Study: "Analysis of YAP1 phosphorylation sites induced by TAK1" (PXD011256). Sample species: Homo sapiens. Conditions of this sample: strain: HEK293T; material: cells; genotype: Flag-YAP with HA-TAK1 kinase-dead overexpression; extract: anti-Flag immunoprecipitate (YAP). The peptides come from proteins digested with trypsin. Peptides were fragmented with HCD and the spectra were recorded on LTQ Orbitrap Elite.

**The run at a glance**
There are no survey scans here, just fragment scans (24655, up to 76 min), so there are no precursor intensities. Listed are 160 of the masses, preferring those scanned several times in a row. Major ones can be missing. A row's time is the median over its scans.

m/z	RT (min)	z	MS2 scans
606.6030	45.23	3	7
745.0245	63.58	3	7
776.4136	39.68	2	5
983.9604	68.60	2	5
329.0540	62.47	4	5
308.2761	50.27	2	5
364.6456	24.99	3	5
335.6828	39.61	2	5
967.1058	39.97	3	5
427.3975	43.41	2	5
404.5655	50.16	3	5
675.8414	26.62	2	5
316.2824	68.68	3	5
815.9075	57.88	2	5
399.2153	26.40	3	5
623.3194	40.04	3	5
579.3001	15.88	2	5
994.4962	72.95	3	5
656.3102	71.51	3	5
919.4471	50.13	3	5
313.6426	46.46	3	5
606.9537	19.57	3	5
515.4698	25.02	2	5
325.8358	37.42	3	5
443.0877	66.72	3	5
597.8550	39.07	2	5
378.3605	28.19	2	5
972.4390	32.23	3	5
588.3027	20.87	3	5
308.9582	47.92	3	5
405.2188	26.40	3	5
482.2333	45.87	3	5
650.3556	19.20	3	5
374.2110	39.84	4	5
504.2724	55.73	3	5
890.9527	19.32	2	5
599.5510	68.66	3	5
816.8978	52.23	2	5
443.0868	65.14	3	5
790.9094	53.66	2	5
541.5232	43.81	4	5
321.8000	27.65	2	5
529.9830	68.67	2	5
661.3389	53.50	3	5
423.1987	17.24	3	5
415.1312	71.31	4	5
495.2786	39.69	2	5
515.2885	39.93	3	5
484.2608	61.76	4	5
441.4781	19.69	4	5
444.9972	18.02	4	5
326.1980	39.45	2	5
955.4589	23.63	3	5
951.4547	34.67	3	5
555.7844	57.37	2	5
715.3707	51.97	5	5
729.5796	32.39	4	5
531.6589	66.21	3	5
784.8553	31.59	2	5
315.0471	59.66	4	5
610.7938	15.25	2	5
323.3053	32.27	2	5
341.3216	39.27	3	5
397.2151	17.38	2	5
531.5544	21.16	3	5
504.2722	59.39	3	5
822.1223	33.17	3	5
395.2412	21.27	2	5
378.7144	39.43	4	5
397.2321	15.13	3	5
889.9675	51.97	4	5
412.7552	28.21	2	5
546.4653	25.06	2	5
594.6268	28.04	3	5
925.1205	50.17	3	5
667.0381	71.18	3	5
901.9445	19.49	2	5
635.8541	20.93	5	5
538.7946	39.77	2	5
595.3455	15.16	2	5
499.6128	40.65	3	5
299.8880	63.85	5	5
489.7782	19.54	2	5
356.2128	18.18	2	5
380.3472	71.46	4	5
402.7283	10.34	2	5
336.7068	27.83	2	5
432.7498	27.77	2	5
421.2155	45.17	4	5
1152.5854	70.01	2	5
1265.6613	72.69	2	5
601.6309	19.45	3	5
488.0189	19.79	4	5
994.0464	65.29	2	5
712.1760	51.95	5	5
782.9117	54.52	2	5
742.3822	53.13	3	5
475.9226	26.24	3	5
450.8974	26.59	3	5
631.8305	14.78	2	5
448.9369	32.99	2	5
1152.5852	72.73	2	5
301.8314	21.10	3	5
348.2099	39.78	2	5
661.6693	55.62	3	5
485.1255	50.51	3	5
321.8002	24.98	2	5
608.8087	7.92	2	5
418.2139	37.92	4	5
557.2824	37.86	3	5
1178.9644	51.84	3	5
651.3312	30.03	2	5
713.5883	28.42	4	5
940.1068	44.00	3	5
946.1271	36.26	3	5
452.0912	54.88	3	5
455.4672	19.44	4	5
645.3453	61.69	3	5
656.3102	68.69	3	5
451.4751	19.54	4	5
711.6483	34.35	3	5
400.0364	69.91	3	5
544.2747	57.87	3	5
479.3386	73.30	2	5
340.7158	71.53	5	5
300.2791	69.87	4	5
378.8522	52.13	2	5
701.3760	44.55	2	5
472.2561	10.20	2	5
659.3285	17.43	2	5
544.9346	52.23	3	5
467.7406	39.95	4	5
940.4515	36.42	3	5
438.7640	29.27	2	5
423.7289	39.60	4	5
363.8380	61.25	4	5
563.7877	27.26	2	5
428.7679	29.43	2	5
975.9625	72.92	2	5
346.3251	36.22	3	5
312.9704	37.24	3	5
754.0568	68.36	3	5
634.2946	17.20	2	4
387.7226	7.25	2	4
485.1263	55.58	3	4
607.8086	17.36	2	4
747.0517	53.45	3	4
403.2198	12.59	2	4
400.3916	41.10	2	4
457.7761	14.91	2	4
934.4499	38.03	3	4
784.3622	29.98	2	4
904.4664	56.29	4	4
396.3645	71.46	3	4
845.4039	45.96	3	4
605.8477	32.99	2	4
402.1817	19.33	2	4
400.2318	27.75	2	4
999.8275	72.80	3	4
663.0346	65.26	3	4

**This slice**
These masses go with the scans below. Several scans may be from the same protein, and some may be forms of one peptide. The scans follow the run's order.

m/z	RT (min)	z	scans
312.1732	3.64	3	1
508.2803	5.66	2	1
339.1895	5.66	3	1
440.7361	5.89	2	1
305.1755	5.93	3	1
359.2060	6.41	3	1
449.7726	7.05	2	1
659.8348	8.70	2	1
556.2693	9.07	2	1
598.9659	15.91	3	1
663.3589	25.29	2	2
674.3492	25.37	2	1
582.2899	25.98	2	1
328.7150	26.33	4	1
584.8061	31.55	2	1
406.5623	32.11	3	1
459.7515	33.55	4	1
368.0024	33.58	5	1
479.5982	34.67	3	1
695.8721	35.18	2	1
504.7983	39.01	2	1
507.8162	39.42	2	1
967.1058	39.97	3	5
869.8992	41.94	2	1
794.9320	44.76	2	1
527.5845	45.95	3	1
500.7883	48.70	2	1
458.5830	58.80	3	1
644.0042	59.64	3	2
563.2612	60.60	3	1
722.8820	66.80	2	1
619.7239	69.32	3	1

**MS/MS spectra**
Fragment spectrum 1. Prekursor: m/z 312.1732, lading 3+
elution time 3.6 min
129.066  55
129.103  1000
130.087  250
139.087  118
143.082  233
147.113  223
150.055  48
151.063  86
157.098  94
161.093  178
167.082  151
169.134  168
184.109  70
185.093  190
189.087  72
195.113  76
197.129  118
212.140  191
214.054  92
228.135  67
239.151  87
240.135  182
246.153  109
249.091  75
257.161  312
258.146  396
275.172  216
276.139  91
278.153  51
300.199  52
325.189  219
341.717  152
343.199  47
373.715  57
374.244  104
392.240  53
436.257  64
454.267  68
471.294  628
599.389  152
Assignments:
| m/z | ion |
|---|---|
| 147.113 | y1 |
| 275.172 | y2 |
| 374.244 | y3 |
| 471.294 | y4 |
| 599.389 | y5 |
| 300.199 | y5^2 |
| 373.715 | y6^2 |
| 189.087 | b2 |
| 129.103 | y1-H2O |
| 130.087 | y1-NH3 |
| 257.161 | y2-H2O |
| 258.146 | y2-NH3 |
| 454.267 | y4-NH3 |
| 341.717 | y6-CH4SO^2 |
| 161.093 | a2 |
| 325.189 | PVQ internal |
Proposed peptides:
- STM(ox)KPVQK, 0.99
Source protein: Endoplasmic reticulum chaperone BiP (HSPA5, P11021)

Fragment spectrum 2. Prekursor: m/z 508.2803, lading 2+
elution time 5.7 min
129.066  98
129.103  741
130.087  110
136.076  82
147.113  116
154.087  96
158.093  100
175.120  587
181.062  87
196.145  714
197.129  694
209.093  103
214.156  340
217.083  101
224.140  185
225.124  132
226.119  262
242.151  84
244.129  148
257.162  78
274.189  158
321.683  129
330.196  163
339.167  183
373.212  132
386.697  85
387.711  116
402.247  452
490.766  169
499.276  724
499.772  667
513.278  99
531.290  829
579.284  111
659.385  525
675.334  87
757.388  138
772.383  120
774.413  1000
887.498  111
Assignments:
| m/z | ion |
|---|---|
| 175.120 | y1 |
| 274.189 | y2 |
| 402.247 | y3 |
| 531.290 | y4 |
| 659.385 | y5 |
| 330.196 | y5^2 |
| 774.413 | y6 |
| 387.711 | y6^2 |
| 887.498 | y7 |
| 242.151 | b2 |
| 158.093 | y1-NH3 |
| 257.162 | y2-NH3 |
| 513.278 | y4-H2O |
| 321.683 | y5-NH3^2 |
| 757.388 | y6-NH3 |
| 224.140 | b2-H2O |
| 225.124 | b2-NH3 |
| 339.167 | b3-H2O |
| 214.156 | a2 |
| 499.276 | precursor-H2O^2 |
| 499.772 | precursor-NH3^2 |
| 244.129 | DK internal |
Proposed peptides:
- QLDKEQVR, 0.99
Source protein: Ribosomal L1 domain-containing protein 1 (RSL1D1, O76021)

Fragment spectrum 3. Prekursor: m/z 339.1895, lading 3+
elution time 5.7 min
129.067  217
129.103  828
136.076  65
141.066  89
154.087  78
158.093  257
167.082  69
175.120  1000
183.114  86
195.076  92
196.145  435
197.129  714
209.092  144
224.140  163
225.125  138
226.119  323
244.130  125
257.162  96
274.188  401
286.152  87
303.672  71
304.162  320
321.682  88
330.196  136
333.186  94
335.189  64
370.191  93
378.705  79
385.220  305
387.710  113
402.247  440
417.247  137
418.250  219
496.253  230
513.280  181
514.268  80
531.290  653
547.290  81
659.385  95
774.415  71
Same neutral mass as scan 2, at another charge and at about the same time. Shared peaks include that scan's y1, y2, y3, y4, y5, y5^2, y6 and y6^2.
Assignments:
| m/z | ion |
|---|---|
| 175.120 | y1 |
| 274.188 | y2 |
| 402.247 | y3 |
| 531.290 | y4 |
| 659.385 | y5 |
| 330.196 | y5^2 |
| 774.415 | y6 |
| 387.710 | y6^2 |
| 158.093 | y1-NH3 |
| 257.162 | y2-NH3 |
| 385.220 | y3-NH3 |
| 513.280 | y4-H2O |
| 514.268 | y4-NH3 |
| 321.682 | y5-NH3^2 |
| 378.705 | y6-H2O^2 |
| 224.140 | b2-H2O |
| 225.125 | b2-NH3 |
| 333.186 | precursor-H2O^3 |
| 244.130 | DK internal |
Proposed peptides:
- QLDKEQVR, 0.99
Source protein: Ribosomal L1 domain-containing protein 1 (RSL1D1, O76021)

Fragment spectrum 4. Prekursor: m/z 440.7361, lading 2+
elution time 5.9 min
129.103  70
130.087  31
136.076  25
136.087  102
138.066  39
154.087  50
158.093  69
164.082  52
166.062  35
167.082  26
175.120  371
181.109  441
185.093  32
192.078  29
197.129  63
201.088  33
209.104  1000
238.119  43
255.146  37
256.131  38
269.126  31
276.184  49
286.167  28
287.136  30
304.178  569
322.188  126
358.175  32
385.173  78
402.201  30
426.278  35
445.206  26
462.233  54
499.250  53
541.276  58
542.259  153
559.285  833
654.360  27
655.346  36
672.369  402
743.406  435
Assignments:
| m/z | ion |
|---|---|
| 175.120 | y1 |
| 462.233 | y4 |
| 559.285 | y5 |
| 672.369 | y6 |
| 743.406 | y7 |
| 209.104 | b2 |
| 322.188 | b3 |
| 158.093 | y1-NH3 |
| 287.136 | y2-NH3 |
| 358.175 | y3-NH3 |
| 445.206 | y4-NH3 |
| 541.276 | y5-H2O |
| 542.259 | y5-NH3 |
| 654.360 | y6-H2O |
| 655.346 | y6-NH3 |
| 304.178 | b3-H2O |
| 181.109 | a2 |
| 167.082 | PS-H2O internal |
| 185.093 | PS internal |
| 201.088 | AE internal |
| 238.119 | PSA-H2O internal |
| 256.131 | PSA internal |
| 385.173 | PSAE internal |
Proposed peptides:
- HAIPSAER, 0.99
Source protein: La-related protein 4B (LARP4B, Q92615)

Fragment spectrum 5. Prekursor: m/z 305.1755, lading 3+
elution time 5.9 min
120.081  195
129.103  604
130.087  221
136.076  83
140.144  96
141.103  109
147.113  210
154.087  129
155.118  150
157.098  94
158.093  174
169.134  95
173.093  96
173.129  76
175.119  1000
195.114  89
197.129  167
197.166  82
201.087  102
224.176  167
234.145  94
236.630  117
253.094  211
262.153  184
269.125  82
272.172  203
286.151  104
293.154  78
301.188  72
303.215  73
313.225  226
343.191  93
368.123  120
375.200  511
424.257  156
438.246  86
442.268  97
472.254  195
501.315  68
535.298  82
Assignments:
| m/z | ion |
|---|---|
| 175.119 | y1 |
| 375.200 | y3 |
| 472.254 | y4 |
| 236.630 | y4^2 |
| 313.225 | b3 |
| 442.268 | b4 |
| 158.093 | y1-NH3 |
| 286.151 | y2-H2O |
| 224.176 | b2-H2O |
| 424.257 | b4-H2O |
| 173.093 | AE-CO internal |
| 201.087 | AE internal |
Proposed peptides:
- KLAEPAER, 0.98
Source protein: La-related protein 4B (LARP4B, Q92615)

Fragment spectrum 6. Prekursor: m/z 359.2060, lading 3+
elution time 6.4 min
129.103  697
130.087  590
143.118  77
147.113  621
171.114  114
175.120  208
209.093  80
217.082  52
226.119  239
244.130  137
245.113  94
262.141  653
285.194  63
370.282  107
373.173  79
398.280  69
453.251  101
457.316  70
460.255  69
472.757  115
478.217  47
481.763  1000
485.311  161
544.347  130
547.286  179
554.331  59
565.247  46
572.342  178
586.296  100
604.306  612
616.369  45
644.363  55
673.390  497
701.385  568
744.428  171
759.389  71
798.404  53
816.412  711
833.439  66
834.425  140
Assignments:
| m/z | ion |
|---|---|
| 147.113 | y1 |
| 572.342 | b5 |
| 701.385 | b6 |
| 816.412 | b7 |
| 129.103 | y1-H2O |
| 130.087 | y1-NH3 |
| 554.331 | b5-H2O |
| 798.404 | b7-H2O |
| 544.347 | a5 |
| 673.390 | a6 |
| 373.173 | KED internal |
Proposed peptides:
- EKVSKEDLK, 0.45
- GITKAGERDK isolated at M+1, 0.05
- KDSVDTVAIK, 0.05
- something else, 0.45
The fragments do not clearly separate these candidates.
Source protein: Rhodopsin kinase GRK7 (GRK7, Q8WTQ7), if the peptide is right

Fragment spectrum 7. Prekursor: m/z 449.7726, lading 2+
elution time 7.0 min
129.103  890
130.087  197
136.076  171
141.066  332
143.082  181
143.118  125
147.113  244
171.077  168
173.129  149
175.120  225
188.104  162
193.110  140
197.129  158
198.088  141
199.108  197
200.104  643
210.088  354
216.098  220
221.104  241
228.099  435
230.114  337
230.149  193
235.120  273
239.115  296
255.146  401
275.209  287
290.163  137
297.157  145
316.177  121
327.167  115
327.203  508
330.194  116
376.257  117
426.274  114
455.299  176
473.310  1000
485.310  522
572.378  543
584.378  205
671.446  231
Assignments:
| m/z | ion |
|---|---|
| 147.113 | y1 |
| 275.209 | y2 |
| 376.257 | y3 |
| 473.310 | y4 |
| 216.098 | b2 |
| 129.103 | y1-H2O |
| 130.087 | y1-NH3 |
| 455.299 | y4-H2O |
| 198.088 | b2-H2O |
| 188.104 | a2 |
| 327.203 | PTK internal |
Proposed peptides:
- QSLPPTKK, 0.85
- something else, 0.15
Source protein: N-acetyltransferase ESCO1 (ESCO1, Q5FWF5)

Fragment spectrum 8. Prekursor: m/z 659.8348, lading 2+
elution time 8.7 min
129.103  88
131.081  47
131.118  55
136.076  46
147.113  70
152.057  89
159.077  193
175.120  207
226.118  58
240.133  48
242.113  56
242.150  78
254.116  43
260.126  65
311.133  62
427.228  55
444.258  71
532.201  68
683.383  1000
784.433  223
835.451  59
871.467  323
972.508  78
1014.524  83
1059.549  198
Assignments:
| m/z | ion |
|---|---|
| 175.120 | y1 |
| 444.258 | y4 |
| 683.383 | y7 |
| 784.433 | y8 |
| 871.467 | y9 |
| 972.508 | y10 |
| 1059.549 | y11 |
| 159.077 | b2 |
| 260.126 | b3 |
| 427.228 | y4-NH3 |
| 242.113 | b3-H2O |
| 131.081 | a2 |
| 240.133 | PAA internal |
Proposed peptides:
- TGTSTSTPAAPTAR, 0.99
Source protein: Ribosomal L1 domain-containing protein 1 (RSL1D1, O76021)

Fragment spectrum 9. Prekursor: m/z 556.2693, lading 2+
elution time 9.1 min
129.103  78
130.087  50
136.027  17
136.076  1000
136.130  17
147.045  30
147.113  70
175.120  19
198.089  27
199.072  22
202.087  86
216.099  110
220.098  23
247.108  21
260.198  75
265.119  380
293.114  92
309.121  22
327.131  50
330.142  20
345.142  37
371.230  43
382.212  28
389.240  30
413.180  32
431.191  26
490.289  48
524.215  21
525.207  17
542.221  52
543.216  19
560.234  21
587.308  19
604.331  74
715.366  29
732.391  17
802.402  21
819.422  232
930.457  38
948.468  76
Assignments:
| m/z | ion |
|---|---|
| 147.113 | y1 |
| 260.198 | y2 |
| 389.240 | y3 |
| 490.289 | y4 |
| 604.331 | y5 |
| 732.391 | y6 |
| 819.422 | y7 |
| 948.468 | y8 |
| 293.114 | b2 |
| 129.103 | y1-H2O |
| 130.087 | y1-NH3 |
| 371.230 | y3-H2O |
| 587.308 | y5-NH3 |
| 715.366 | y6-NH3 |
| 802.402 | y7-NH3 |
| 930.457 | y8-H2O |
| 265.119 | a2 |
| 198.089 | SQ-H2O internal |
| 216.099 | SQ internal |
| 327.131 | ESQ-H2O internal |
| 330.142 | SQN internal |
| 345.142 | ESQ internal |
| 431.191 | SQNT internal |
| 136.076 | imm. Y |
Proposed peptides:
- YESQNTELK, 0.99
Source protein: Zinc finger protein 768 (ZNF768, Q9H5H4)

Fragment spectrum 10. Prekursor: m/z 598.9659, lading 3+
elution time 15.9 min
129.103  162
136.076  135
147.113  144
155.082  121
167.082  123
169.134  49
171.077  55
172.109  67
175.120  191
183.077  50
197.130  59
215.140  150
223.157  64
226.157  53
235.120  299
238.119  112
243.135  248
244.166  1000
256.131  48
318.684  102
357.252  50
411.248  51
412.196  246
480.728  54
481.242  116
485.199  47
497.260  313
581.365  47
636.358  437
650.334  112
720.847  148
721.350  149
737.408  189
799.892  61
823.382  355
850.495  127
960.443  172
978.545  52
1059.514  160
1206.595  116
Assignments:
| m/z | ion |
|---|---|
| 175.120 | y1 |
| 497.260 | y4 |
| 823.382 | y7 |
| 412.196 | y7^2 |
| 960.443 | y8 |
| 480.728 | y8^2 |
| 1059.514 | y9 |
| 1206.595 | y10 |
| 720.847 | y12^2 |
| 799.892 | y14^2 |
| 197.130 | b2 |
| 169.134 | a2 |
| 238.119 | PSA-H2O internal |
| 256.131 | PSA internal |
| 721.350 | y12^2 iso1 |
Proposed peptides:
- VPSAPHFVHPNDHANR, 0.99
Source protein: Guanine nucleotide-binding protein-like 3-like protein (GNL3L, Q9NVN8)

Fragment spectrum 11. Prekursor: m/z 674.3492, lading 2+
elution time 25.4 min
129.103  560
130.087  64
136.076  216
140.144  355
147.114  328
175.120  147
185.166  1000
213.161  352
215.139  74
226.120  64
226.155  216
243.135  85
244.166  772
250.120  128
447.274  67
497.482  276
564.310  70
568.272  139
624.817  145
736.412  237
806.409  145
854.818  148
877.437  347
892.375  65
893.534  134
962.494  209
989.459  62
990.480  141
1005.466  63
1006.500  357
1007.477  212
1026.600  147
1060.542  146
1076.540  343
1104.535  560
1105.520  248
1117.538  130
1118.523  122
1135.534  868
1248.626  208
Assignments: no ion series assigned
Proposed peptides: no peptide assigned

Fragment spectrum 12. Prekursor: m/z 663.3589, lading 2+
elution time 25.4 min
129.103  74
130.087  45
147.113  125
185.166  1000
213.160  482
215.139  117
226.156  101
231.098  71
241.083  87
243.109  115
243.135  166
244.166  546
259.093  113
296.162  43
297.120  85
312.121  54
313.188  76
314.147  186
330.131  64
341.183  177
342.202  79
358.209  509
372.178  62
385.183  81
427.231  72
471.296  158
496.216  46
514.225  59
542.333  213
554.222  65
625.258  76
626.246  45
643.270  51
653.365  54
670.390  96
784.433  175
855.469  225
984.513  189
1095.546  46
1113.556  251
Assignments:
| m/z | ion |
|---|---|
| 147.113 | y1 |
| 244.166 | y2 |
| 358.209 | y3 |
| 471.296 | y4 |
| 542.333 | y5 |
| 670.390 | y6 |
| 784.433 | y7 |
| 855.469 | y8 |
| 984.513 | y9 |
| 1113.556 | y10 |
| 213.160 | b2 |
| 342.202 | b3 |
| 129.103 | y1-H2O |
| 130.087 | y1-NH3 |
| 226.156 | y2-H2O |
| 341.183 | y3-NH3 |
| 653.365 | y6-NH3 |
| 1095.546 | y10-H2O |
| 185.166 | a2 |
| 215.139 | LE-CO internal |
| 231.098 | EE-CO internal |
| 241.083 | EE-H2O internal |
| 243.109 | NQ internal |
| 243.135 | LE internal |
| 259.093 | EE internal |
| 312.121 | EEA-H2O internal |
| 313.188 | QAI internal |
| 314.147 | ANQ internal |
| 330.131 | EEA internal |
| 372.178 | LEE internal |
| 385.183 | ANQA internal |
| 427.231 | NQAI internal |
Proposed peptides:
- VLEEANQAINPK, 0.99
Source protein: Probable ATP-dependent RNA helicase DDX17 (DDX17, Q92841)

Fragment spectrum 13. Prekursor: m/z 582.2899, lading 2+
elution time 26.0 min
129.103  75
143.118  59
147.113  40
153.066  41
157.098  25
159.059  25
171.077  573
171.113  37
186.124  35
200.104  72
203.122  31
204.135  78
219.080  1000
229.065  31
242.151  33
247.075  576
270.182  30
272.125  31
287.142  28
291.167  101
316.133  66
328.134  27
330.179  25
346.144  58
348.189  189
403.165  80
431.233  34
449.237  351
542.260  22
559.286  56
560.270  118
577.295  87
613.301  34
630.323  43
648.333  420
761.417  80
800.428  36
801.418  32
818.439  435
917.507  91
Assignments:
| m/z | ion |
|---|---|
| 147.113 | y1 |
| 204.135 | y2 |
| 291.167 | y3 |
| 348.189 | y4 |
| 449.237 | y5 |
| 577.295 | y6 |
| 648.333 | y7 |
| 761.417 | y8 |
| 818.439 | y9 |
| 917.507 | y10 |
| 247.075 | b2 |
| 346.144 | b3 |
| 403.165 | b4 |
| 129.103 | y1-H2O |
| 186.124 | y2-H2O |
| 330.179 | y4-H2O |
| 559.286 | y6-H2O |
| 560.270 | y6-NH3 |
| 630.323 | y7-H2O |
| 800.428 | y9-H2O |
| 801.418 | y9-NH3 |
| 229.065 | b2-H2O |
| 328.134 | b3-H2O |
| 219.080 | a2 |
| 143.118 | GI-CO internal |
| 157.098 | VG internal |
| 171.113 | GI internal |
| 200.104 | AQ internal |
| 242.151 | GIA internal |
| 270.182 | VGI internal |
Proposed peptides:
- DMVGIAQTGSGK, 0.99
Source protein: Probable ATP-dependent RNA helicase DDX17 (DDX17, Q92841)

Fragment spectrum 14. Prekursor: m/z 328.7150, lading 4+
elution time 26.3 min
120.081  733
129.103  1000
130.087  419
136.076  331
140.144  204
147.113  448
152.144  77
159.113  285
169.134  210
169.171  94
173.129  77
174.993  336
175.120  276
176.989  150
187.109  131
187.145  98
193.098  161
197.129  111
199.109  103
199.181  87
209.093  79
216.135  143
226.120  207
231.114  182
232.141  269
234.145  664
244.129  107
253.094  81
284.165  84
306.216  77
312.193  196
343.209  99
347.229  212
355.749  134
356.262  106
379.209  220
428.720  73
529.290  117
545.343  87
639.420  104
Assignments:
| m/z | ion |
|---|---|
| 147.113 | y1 |
| 234.145 | y2 |
| 347.229 | y3 |
| 129.103 | b2^2 |
| 356.262 | b3 |
| 639.420 | b6 |
| 130.087 | y1-NH3 |
| 216.135 | y2-H2O |
Proposed peptides:
- KKVPVSVNLLSK, 0.99
Source protein: Ribosomal L1 domain-containing protein 1 (RSL1D1, O76021)

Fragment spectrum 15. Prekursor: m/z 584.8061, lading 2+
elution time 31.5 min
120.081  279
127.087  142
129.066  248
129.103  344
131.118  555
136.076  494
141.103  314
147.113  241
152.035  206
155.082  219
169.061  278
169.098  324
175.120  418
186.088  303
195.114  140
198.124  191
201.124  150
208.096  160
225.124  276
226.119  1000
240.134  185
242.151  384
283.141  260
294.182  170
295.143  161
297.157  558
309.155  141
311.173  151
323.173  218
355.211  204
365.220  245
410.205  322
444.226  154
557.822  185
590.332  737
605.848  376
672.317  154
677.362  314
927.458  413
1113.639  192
Assignments:
| m/z | ion |
|---|---|
| 147.113 | y1 |
| 294.182 | y2 |
| 365.220 | y3 |
| 590.332 | y5 |
| 677.362 | y6 |
| 927.458 | y8 |
| 242.151 | b2 |
| 129.103 | y1-H2O |
| 225.124 | b2-NH3 |
| 311.173 | b3-H2O |
| 297.157 | PQA internal |
| 444.226 | PQAF internal |
| 120.081 | imm. F |
| 136.076 | imm. Y |
Proposed peptides:
- IQSYSPQAFK, 0.99
Source protein: Serine/threonine-protein kinase LATS1 (LATS1, O95835)

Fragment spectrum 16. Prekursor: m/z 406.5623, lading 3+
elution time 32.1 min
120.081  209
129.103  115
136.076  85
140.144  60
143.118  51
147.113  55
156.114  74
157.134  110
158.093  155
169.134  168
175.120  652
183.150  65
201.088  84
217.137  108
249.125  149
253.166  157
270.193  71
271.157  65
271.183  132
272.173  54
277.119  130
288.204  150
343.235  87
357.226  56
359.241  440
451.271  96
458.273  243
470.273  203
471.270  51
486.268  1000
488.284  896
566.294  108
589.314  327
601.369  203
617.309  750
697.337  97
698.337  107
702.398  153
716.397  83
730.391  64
Assignments:
| m/z | ion |
|---|---|
| 175.120 | y1 |
| 288.204 | y2 |
| 359.241 | y3 |
| 488.284 | y4 |
| 601.369 | y5 |
| 270.193 | b2 |
| 357.226 | b3 |
| 486.268 | b4 |
| 617.309 | b5 |
| 730.391 | b6 |
| 158.093 | y1-NH3 |
| 470.273 | y4-H2O |
| 253.166 | b2-NH3 |
| 458.273 | a4 |
| 589.314 | a5 |
| 702.398 | a6 |
| 201.088 | EA internal |
Proposed peptides:
- LRSEMIEAIR, 0.99
Source protein: Pumilio homolog 3 (PUM3, Q15397)

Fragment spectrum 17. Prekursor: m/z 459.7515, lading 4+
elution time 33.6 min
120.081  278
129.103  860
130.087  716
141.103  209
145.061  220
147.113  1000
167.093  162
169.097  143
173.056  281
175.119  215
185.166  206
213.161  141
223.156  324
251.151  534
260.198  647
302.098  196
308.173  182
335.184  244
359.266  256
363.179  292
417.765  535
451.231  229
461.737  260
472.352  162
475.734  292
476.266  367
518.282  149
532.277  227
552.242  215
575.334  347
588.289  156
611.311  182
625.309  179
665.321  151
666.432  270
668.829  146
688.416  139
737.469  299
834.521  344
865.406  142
Assignments:
| m/z | ion |
|---|---|
| 147.113 | y1 |
| 260.198 | y2 |
| 359.266 | y3 |
| 472.352 | y4 |
| 666.432 | y6 |
| 737.469 | y7 |
| 834.521 | y8 |
| 417.765 | y8^2 |
| 173.056 | b2 |
| 302.098 | b3 |
| 552.242 | b5 |
| 665.321 | b6 |
| 865.406 | b8 |
| 129.103 | y1-H2O |
| 130.087 | y1-NH3 |
| 145.061 | a2 |
| 141.103 | PA-CO internal |
| 169.097 | PA internal |
| 185.166 | LV-CO internal |
| 213.161 | LV internal |
| 223.156 | LH-CO internal |
| 251.151 | LH internal |
| 308.173 | GHL internal |
| 363.179 | HPAG internal |
| 451.231 | HIAE internal |
| 476.266 | PAGHL internal |
| 575.334 | PAGHLV internal |
Proposed peptides:
- DGELHIAEHPAGHLVLK, 0.99
Source protein: Pumilio homolog 3 (PUM3, Q15397)

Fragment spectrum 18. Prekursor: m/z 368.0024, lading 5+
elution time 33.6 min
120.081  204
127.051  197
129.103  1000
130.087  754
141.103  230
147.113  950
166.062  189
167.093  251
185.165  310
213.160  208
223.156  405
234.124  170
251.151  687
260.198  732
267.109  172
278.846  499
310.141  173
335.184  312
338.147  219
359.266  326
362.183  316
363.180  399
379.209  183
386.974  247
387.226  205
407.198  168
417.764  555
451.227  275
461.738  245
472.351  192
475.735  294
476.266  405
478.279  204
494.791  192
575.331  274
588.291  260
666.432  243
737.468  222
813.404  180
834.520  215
Same neutral mass as scan 17, in a different charge state and at about the same time. Shared peaks include that scan's y1, y2, y3, y4, y6, y7, y8 and y8^2.
Assignments:
| m/z | ion |
|---|---|
| 147.113 | y1 |
| 260.198 | y2 |
| 359.266 | y3 |
| 472.351 | y4 |
| 666.432 | y6 |
| 737.468 | y7 |
| 834.520 | y8 |
| 417.764 | y8^2 |
| 278.846 | y8^3 |
| 129.103 | y1-H2O |
| 130.087 | y1-NH3 |
| 338.147 | AEH internal |
| 363.180 | HPAG internal |
| 379.209 | AGHL internal |
| 476.266 | PAGHL internal |
| 575.331 | PAGHLV internal |
Proposed peptides:
- DGELHIAEHPAGHLVLK, 0.90
Source protein: Pumilio homolog 3 (PUM3, Q15397)

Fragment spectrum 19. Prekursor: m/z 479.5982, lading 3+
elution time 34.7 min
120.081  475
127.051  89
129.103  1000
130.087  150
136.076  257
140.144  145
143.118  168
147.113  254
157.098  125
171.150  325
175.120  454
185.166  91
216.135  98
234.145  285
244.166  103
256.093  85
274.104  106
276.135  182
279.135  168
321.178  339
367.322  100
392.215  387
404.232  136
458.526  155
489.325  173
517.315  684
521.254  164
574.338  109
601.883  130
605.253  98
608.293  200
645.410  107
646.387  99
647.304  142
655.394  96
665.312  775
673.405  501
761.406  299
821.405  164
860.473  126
Assignments:
| m/z | ion |
|---|---|
| 147.113 | y1 |
| 234.145 | y2 |
| 321.178 | y3 |
| 392.215 | y4 |
| 521.254 | y5 |
| 608.293 | y6 |
| 665.312 | y7 |
| 821.405 | y9 |
| 404.232 | b4 |
| 517.315 | b5 |
| 673.405 | b7 |
| 129.103 | y1-H2O |
| 130.087 | y1-NH3 |
| 216.135 | y2-H2O |
| 647.304 | y7-H2O |
| 655.394 | b7-H2O |
| 645.410 | a7 |
| 157.098 | VG internal |
| 256.093 | GSE-H2O internal |
| 274.104 | GSE internal |
| 276.135 | GFA internal |
| 120.081 | imm. F |
Proposed peptides:
- KGFALVGVGSEASSK, 0.99
Source protein: Cleavage and polyadenylation specificity factor subunit 6 (CPSF6, Q16630)

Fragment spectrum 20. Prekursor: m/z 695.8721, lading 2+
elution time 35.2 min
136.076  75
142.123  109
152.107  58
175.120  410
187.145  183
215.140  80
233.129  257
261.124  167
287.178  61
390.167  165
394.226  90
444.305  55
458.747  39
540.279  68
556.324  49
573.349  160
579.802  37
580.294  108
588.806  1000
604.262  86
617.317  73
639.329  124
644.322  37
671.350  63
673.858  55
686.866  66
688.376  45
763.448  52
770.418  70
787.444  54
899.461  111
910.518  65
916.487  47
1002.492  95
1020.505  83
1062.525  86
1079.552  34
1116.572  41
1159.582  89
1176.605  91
Assignments: no ion series assigned
Proposed peptides: unassigned

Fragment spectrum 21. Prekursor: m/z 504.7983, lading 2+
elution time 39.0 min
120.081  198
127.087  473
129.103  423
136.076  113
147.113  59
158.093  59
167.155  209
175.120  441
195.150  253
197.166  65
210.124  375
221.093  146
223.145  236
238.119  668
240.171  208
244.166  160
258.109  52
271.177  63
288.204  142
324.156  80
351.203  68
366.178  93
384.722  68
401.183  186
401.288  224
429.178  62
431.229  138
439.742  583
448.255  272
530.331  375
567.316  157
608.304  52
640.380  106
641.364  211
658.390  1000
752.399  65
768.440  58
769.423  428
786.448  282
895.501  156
Assignments:
| m/z | ion |
|---|---|
| 175.120 | y1 |
| 288.204 | y2 |
| 401.288 | y3 |
| 530.331 | y4 |
| 366.178 | b3 |
| 608.304 | b5 |
| 158.093 | y1-NH3 |
| 271.177 | y2-NH3 |
Proposed peptides:
- DLHLEILR, 0.85
- LDHLEILR, 0.10
Two adjacent residues could be the other way round.
Source protein: Coiled-coil domain-containing 92B (CCDC92B, A0A8I5KY20)

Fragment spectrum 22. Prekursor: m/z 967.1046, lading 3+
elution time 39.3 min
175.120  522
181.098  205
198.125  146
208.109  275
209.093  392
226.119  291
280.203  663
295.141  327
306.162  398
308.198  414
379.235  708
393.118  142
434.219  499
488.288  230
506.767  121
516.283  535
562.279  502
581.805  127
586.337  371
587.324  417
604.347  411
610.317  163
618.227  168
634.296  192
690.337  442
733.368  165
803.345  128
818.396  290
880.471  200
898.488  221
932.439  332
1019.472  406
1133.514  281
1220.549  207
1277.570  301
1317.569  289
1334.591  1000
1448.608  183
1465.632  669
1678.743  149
Assignments: no ion series assigned
Proposed peptides: no confident match

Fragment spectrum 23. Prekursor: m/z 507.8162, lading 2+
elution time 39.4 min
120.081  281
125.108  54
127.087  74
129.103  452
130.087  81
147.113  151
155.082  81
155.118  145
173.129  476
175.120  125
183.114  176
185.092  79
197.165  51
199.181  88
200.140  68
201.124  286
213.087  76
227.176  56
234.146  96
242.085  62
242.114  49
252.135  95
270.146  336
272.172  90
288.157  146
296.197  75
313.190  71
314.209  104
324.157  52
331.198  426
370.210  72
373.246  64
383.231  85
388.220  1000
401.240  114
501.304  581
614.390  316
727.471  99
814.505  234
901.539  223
Assignments:
| m/z | ion |
|---|---|
| 147.113 | y1 |
| 234.146 | y2 |
| 331.198 | y3 |
| 388.220 | y4 |
| 501.304 | y5 |
| 614.390 | y6 |
| 727.471 | y7 |
| 814.505 | y8 |
| 901.539 | y9 |
| 201.124 | b2 |
| 288.157 | b3 |
| 401.240 | b4 |
| 129.103 | y1-H2O |
| 130.087 | y1-NH3 |
| 313.190 | y3-H2O |
| 370.210 | y4-H2O |
| 183.114 | b2-H2O |
| 270.146 | b3-H2O |
| 383.231 | b4-H2O |
| 173.129 | a2 |
| 373.246 | a4 |
| 127.087 | GP-CO internal |
| 155.082 | GP internal |
| 185.092 | PS internal |
| 199.181 | LI-CO internal |
| 227.176 | LI internal |
| 242.114 | GPS internal |
| 296.197 | SLI-H2O internal |
| 314.209 | SLI internal |
Proposed peptides:
- LSSLIIGPSK, 0.99
Source protein: La-related protein 4B (LARP4B, Q92615)

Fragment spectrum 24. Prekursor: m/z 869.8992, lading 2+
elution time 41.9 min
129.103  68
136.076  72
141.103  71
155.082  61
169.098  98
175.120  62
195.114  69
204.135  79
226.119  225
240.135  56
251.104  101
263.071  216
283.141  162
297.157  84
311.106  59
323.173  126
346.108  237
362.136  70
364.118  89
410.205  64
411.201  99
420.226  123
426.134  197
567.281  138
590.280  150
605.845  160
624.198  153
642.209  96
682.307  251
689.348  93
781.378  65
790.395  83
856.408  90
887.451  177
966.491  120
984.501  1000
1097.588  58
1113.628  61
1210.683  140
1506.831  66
Assignments:
| m/z | ion |
|---|---|
| 204.135 | y2 |
| 590.280 | y6 |
| 689.348 | y7 |
| 790.395 | y8 |
| 887.451 | y9 |
| 984.501 | y10 |
| 1097.588 | y11 |
| 426.134 | b3 |
| 642.209 | b5 |
| 129.103 | y1-H2O |
| 966.491 | y10-H2O |
| 362.136 | b3-CH4SO |
| 624.198 | b5-H2O |
| 251.104 | a2 |
| 195.114 | PP internal |
| 263.071 | M(ox)D internal |
| 311.106 | YM(ox) internal |
| 346.108 | M(ox)DT-H2O internal |
| 364.118 | M(ox)DT internal |
| 567.281 | PPTVGD internal |
| 136.076 | imm. Y |
Proposed peptides:
- DYM(ox)DTLPPTVGDDVGK, 0.98
Source protein: Cleavage and polyadenylation specificity factor subunit 6 (CPSF6, Q16630)

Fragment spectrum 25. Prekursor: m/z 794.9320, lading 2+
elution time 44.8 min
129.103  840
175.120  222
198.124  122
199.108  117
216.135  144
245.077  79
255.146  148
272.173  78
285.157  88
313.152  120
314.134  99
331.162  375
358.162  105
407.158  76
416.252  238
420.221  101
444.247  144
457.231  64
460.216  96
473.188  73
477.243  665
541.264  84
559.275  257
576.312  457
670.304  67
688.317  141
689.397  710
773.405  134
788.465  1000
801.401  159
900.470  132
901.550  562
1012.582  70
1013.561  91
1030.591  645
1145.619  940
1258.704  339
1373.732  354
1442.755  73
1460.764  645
Assignments:
| m/z | ion |
|---|---|
| 175.120 | y1 |
| 420.221 | y4 |
| 477.243 | y5 |
| 576.312 | y6 |
| 689.397 | y7 |
| 788.465 | y8 |
| 901.550 | y9 |
| 1030.591 | y10 |
| 1145.619 | y11 |
| 1258.704 | y12 |
| 1373.732 | y13 |
| 1460.764 | y14 |
| 216.135 | b2 |
| 331.162 | b3 |
| 444.247 | b4 |
| 559.275 | b5 |
| 688.317 | b6 |
| 801.401 | b7 |
| 900.470 | b8 |
| 1013.561 | b9 |
| 460.216 | y5-NH3 |
| 1012.582 | y10-H2O |
| 1442.755 | y14-H2O |
| 198.124 | b2-H2O |
| 199.108 | b2-NH3 |
| 313.152 | b3-H2O |
| 314.134 | b3-NH3 |
| 541.264 | b5-H2O |
| 670.304 | b6-H2O |
| 416.252 | a4 |
| 773.405 | a7 |
| 245.077 | DE internal |
| 358.162 | IDE internal |
| 457.231 | DEIV internal |
| 473.188 | DIDE internal |
Proposed peptides:
- KSDIDEIVLVGGSTR, 0.99
Source protein: Endoplasmic reticulum chaperone BiP (HSPA5, P11021)

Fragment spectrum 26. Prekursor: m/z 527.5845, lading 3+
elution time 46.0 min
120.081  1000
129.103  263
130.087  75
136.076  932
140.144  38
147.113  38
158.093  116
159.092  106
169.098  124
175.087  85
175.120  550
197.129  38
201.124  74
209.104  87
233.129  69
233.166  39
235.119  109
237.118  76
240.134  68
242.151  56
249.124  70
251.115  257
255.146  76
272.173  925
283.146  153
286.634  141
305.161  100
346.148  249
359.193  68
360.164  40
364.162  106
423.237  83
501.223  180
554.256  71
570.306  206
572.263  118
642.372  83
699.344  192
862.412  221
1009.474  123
Assignments:
| m/z | ion |
|---|---|
| 175.120 | y1 |
| 423.237 | y3 |
| 570.306 | y4 |
| 699.344 | y5 |
| 862.412 | y6 |
| 1009.474 | y7 |
| 235.119 | b2 |
| 364.162 | b3 |
| 501.223 | b4 |
| 251.115 | b4^2 |
| 572.263 | b5 |
| 286.634 | b5^2 |
| 360.164 | b6^2 |
| 158.093 | y1-NH3 |
| 305.161 | y2-NH3 |
| 346.148 | b3-H2O |
| 209.104 | HA internal |
| 249.124 | FT internal |
| 120.081 | imm. F |
| 136.076 | imm. Y |
Proposed peptides:
- HPEHAFYEFTFR, 0.99
Source protein: Serine/threonine-protein kinase LATS1 (LATS1, O95835) (or a close relative)

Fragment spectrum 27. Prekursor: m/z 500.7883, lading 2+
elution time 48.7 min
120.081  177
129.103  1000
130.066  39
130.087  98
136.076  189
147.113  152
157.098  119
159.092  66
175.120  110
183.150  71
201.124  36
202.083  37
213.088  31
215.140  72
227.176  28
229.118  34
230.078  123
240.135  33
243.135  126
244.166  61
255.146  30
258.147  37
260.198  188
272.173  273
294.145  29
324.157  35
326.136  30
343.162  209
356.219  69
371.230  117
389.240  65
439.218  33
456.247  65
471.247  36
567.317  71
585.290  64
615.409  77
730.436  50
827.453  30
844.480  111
Assignments:
| m/z | ion |
|---|---|
| 147.113 | y1 |
| 260.198 | y2 |
| 389.240 | y3 |
| 615.409 | y5 |
| 730.436 | y6 |
| 844.480 | y7 |
| 157.098 | b2 |
| 130.087 | y1-NH3 |
| 371.230 | y3-H2O |
| 827.453 | y7-NH3 |
| 129.103 | a2 |
| 201.124 | DI-CO internal |
| 202.083 | ND-CO internal |
| 215.140 | LE-CO internal |
| 227.176 | IL internal |
| 229.118 | DI internal |
| 230.078 | ND internal |
| 243.135 | LE internal |
| 343.162 | NDI internal |
| 356.219 | ILE internal |
| 456.247 | NDIL internal |
| 471.247 | DILE internal |
Proposed peptides:
- GVNDILEIK, 0.99
Source protein: Cleavage and polyadenylation specificity factor subunit 6 (CPSF6, Q16630)

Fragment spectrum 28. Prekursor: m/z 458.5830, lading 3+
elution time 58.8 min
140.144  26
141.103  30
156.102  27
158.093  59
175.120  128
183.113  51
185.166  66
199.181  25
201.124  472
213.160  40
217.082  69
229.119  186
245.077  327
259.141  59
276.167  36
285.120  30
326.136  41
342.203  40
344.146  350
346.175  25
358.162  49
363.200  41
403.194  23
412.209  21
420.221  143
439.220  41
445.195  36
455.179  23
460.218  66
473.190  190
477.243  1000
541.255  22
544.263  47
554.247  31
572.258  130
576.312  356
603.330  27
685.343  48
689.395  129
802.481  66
Assignments:
| m/z | ion |
|---|---|
| 175.120 | y1 |
| 276.167 | y2 |
| 363.200 | y3 |
| 420.221 | y4 |
| 477.243 | y5 |
| 576.312 | y6 |
| 689.395 | y7 |
| 802.481 | y8 |
| 229.119 | b2 |
| 344.146 | b3 |
| 473.190 | b4 |
| 572.258 | b5 |
| 685.343 | b6 |
| 158.093 | y1-NH3 |
| 259.141 | y2-NH3 |
| 346.175 | y3-NH3 |
| 403.194 | y4-NH3 |
| 460.218 | y5-NH3 |
| 326.136 | b3-H2O |
| 455.179 | b4-H2O |
| 554.247 | b5-H2O |
| 201.124 | a2 |
| 445.195 | a4 |
| 544.263 | a5 |
| 185.166 | VI-CO internal |
| 213.160 | VI internal |
| 217.082 | DE-CO internal |
| 245.077 | DE internal |
| 342.203 | EVI internal |
| 358.162 | IDE internal |
Proposed peptides:
- DIDEVILVGGSTR, 0.65
- DIDEIVLVGGSTR, 0.10
- something else, 0.25
Two adjacent residues could be the other way round.

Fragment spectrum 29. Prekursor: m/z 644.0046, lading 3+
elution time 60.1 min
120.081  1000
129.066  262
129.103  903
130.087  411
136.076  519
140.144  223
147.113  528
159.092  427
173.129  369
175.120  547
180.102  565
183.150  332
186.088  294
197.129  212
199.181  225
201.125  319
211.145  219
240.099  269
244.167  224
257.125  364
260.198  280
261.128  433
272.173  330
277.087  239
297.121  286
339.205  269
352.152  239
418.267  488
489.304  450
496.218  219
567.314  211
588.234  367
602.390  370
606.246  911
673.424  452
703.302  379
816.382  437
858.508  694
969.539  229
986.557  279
Assignments:
| m/z | ion |
|---|---|
| 147.113 | y1 |
| 260.198 | y2 |
| 418.267 | y4 |
| 489.304 | y5 |
| 602.390 | y6 |
| 673.424 | y7 |
| 858.508 | y9 |
| 986.557 | y10 |
| 261.128 | b2 |
| 606.246 | b5 |
| 703.302 | b6 |
| 816.382 | b7 |
| 129.103 | y1-H2O |
| 130.087 | y1-NH3 |
| 201.125 | y4-NH3^2 |
| 969.539 | y10-NH3 |
| 197.129 | b2-CH4SO |
| 588.234 | b5-H2O |
| 183.150 | PL-CO internal |
| 186.088 | QG internal |
| 211.145 | PL internal |
| 257.125 | QQ internal |
| 277.087 | M(ox)E internal |
| 339.205 | PLQ internal |
Proposed peptides:
- IM(ox)ETDPLQQGQALASALK, 0.99
Source protein: Guanine nucleotide-binding protein-like 3-like protein (GNL3L, Q9NVN8)

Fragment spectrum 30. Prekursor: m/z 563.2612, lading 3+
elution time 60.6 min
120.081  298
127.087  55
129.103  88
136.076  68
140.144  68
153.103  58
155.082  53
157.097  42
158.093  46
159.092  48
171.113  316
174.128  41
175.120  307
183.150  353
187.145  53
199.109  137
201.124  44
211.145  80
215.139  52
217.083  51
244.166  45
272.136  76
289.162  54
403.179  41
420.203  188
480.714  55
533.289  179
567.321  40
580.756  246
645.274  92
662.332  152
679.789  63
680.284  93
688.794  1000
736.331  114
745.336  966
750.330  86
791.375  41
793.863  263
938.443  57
Assignments:
| m/z | ion |
|---|---|
| 175.120 | y1 |
| 289.162 | y2 |
| 420.203 | y3 |
| 533.289 | y4 |
| 662.332 | y5 |
| 791.375 | y6 |
| 938.443 | y7 |
| 645.274 | y10^2 |
| 688.794 | y11^2 |
| 745.336 | y12^2 |
| 793.863 | y13^2 |
| 199.109 | b2 |
| 750.330 | b7 |
| 158.093 | y1-NH3 |
| 272.136 | y2-NH3 |
| 403.179 | y3-NH3 |
| 679.789 | y11-H2O^2 |
| 680.284 | y11-NH3^2 |
| 736.331 | y12-H2O^2 |
| 171.113 | a2 |
| 183.150 | PL-CO internal |
| 201.124 | LS internal |
| 211.145 | PL internal |
| 120.081 | imm. F |
Proposed peptides:
- TPLSEAEFEEIMNR + a sodium ion in place of a proton (+21.982 Da) (site open), 0.90
Source protein: Cleavage and polyadenylation specificity factor subunit 6 (CPSF6, Q16630)

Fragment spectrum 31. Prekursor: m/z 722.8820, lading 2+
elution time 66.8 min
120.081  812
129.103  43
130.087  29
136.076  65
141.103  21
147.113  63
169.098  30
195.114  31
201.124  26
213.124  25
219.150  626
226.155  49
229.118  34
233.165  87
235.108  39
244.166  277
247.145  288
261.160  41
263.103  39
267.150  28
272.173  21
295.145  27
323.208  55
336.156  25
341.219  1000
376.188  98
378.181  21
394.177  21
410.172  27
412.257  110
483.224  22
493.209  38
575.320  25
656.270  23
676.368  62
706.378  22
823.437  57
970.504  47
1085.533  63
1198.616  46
Assignments:
| m/z | ion |
|---|---|
| 147.113 | y1 |
| 244.166 | y2 |
| 341.219 | y3 |
| 412.257 | y4 |
| 575.320 | y5 |
| 676.368 | y6 |
| 823.437 | y7 |
| 970.504 | y8 |
| 1085.533 | y9 |
| 1198.616 | y10 |
| 247.145 | b2 |
| 129.103 | y1-H2O |
| 130.087 | y1-NH3 |
| 226.155 | y2-H2O |
| 323.208 | y3-H2O |
| 219.150 | a2 |
| 141.103 | AP-CO internal |
| 169.098 | AP internal |
| 195.114 | PP internal |
| 201.124 | LD-CO internal |
| 229.118 | LD internal |
| 233.165 | FL-CO internal |
| 235.108 | YA internal |
| 261.160 | FL internal |
| 263.103 | DF internal |
| 267.150 | FF-CO internal |
| 295.145 | FF internal |
| 336.156 | TYA internal |
| 376.188 | FLD internal |
| 410.172 | DFF internal |
| 483.224 | FTYA internal |
| 120.081 | imm. F |
| 136.076 | imm. Y |
Proposed peptides:
- VFLDFFTYAPPK, 0.99
Source protein: Pumilio homolog 3 (PUM3, Q15397)

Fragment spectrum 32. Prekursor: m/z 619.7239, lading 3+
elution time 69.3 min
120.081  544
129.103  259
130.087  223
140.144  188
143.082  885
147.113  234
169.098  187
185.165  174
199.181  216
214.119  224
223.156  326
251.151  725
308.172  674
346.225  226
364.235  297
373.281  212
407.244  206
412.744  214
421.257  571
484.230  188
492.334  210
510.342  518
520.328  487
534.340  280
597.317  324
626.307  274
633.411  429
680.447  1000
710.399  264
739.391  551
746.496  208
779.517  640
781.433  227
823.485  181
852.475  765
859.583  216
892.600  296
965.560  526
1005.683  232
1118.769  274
Assignments:
| m/z | ion |
|---|---|
| 147.113 | y1 |
| 373.281 | y3 |
| 510.342 | y4 |
| 680.447 | y6 |
| 779.517 | y7 |
| 892.600 | y8 |
| 1005.683 | y9 |
| 1118.769 | y10 |
| 143.082 | b2 |
| 214.119 | b3 |
| 626.307 | b6 |
| 739.391 | b7 |
| 852.475 | b8 |
| 965.560 | b9 |
| 129.103 | y1-H2O |
| 130.087 | y1-NH3 |
| 492.334 | y4-H2O |
| 223.156 | HL-CO internal |
| 251.151 | HL internal |
| 308.172 | GIH internal |
| 364.235 | HLL internal |
| 407.244 | VGIH internal |
| 421.257 | GIHL internal |
| 484.230 | AFQH internal |
| 120.081 | imm. F |
Proposed peptides:
- AAAFQHLLLLVGIHLLK, 0.99
Source protein: Myb-binding protein 1A (MYBBP1A, Q9BQG0)

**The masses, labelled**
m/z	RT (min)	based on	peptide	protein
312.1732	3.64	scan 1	STM(ox)KPVQK	HSPA5
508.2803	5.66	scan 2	QLDKEQVR	RSL1D1
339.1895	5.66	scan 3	QLDKEQVR	RSL1D1
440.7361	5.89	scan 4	HAIPSAER	LARP4B
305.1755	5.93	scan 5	KLAEPAER	LARP4B
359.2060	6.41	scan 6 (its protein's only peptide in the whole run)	EKVSKEDLK (only a guess)	GRK7, if the peptide is right (rests on one peptide)
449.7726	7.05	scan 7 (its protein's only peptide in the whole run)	QSLPPTKK	ESCO1 (rests on one peptide)
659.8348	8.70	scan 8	TGTSTSTPAAPTAR	RSL1D1
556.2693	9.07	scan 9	YESQNTELK	ZNF768
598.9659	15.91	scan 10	VPSAPHFVHPNDHANR	GNL3L
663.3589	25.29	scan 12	VLEEANQAINPK	DDX17
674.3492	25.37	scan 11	no label	-
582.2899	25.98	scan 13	DMVGIAQTGSGK	DDX17
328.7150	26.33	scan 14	KKVPVSVNLLSK	RSL1D1
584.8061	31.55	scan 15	IQSYSPQAFK	LATS1
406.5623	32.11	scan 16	LRSEMIEAIR	PUM3
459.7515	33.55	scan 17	DGELHIAEHPAGHLVLK	PUM3
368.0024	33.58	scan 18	DGELHIAEHPAGHLVLK	PUM3
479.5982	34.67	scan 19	KGFALVGVGSEASSK	CPSF6
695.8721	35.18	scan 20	no label	-
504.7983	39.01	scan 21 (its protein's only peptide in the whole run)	DLHLEILR	CCDC92B (rests on one peptide)
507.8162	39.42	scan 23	LSSLIIGPSK	LARP4B
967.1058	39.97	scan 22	no label	-
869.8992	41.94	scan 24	DYM(ox)DTLPPTVGDDVGK	CPSF6
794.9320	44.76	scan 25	KSDIDEIVLVGGSTR	HSPA5
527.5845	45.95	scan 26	HPEHAFYEFTFR	LATS1 (or a close relative)
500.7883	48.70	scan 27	GVNDILEIK	CPSF6
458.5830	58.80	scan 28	DIDEVILVGGSTR (uncertain)	-
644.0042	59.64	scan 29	IM(ox)ETDPLQQGQALASALK	GNL3L
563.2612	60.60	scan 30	TPLSEAEFEEIMNR + a sodium ion in place of a proton (+21.982 Da) (site open)	CPSF6
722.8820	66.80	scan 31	VFLDFFTYAPPK	PUM3
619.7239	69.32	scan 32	AAAFQHLLLLVGIHLLK	MYBBP1A

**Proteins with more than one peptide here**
- Scans 1 and 25: 2 peptides of Endoplasmic reticulum chaperone BiP (HSPA5, P11021). These scans cover residues 337-344 and 353-367 of its 654 residues.
- Scans 2, 3, 8 and 14: 3 peptides of Ribosomal L1 domain-containing protein 1 (RSL1D1, O76021). These scans cover residues 15-28, 30-37 and 177-188 of its 490 residues.
- Scans 4, 5 and 23: 3 peptides of La-related protein 4B (LARP4B, Q92615). These scans cover residues 420-427, 554-563 and 685-692 of its 738 residues.
- Scans 10 and 29: 2 peptides of Guanine nucleotide-binding protein-like 3-like protein (GNL3L, Q9NVN8). These scans cover residues 40-55 and 529-546 of its 582 residues.
- Scans 12 and 13: 2 peptides of Probable ATP-dependent RNA helicase DDX17 (DDX17, Q92841). These scans cover residues 210-221 and 536-547 of its 729 residues.
- Scans 15 and 26: 2 peptides of Serine/threonine-protein kinase LATS1 (LATS1, O95835). These scans cover residues 631-640 and 1070-1081 of its 1130 residues. 1 of the peptides could also come from a close relative.
- Scans 16, 17, 18 and 31: 3 peptides of Pumilio homolog 3 (PUM3, Q15397). These scans cover residues 331-352 and 543-559 of its 648 residues.
- Scans 19, 24, 27 and 30: 4 peptides of Cleavage and polyadenylation specificity factor subunit 6 (CPSF6, Q16630). These scans cover residues 51-66, 105-113, 124-138 and 407-420 of its 551 residues.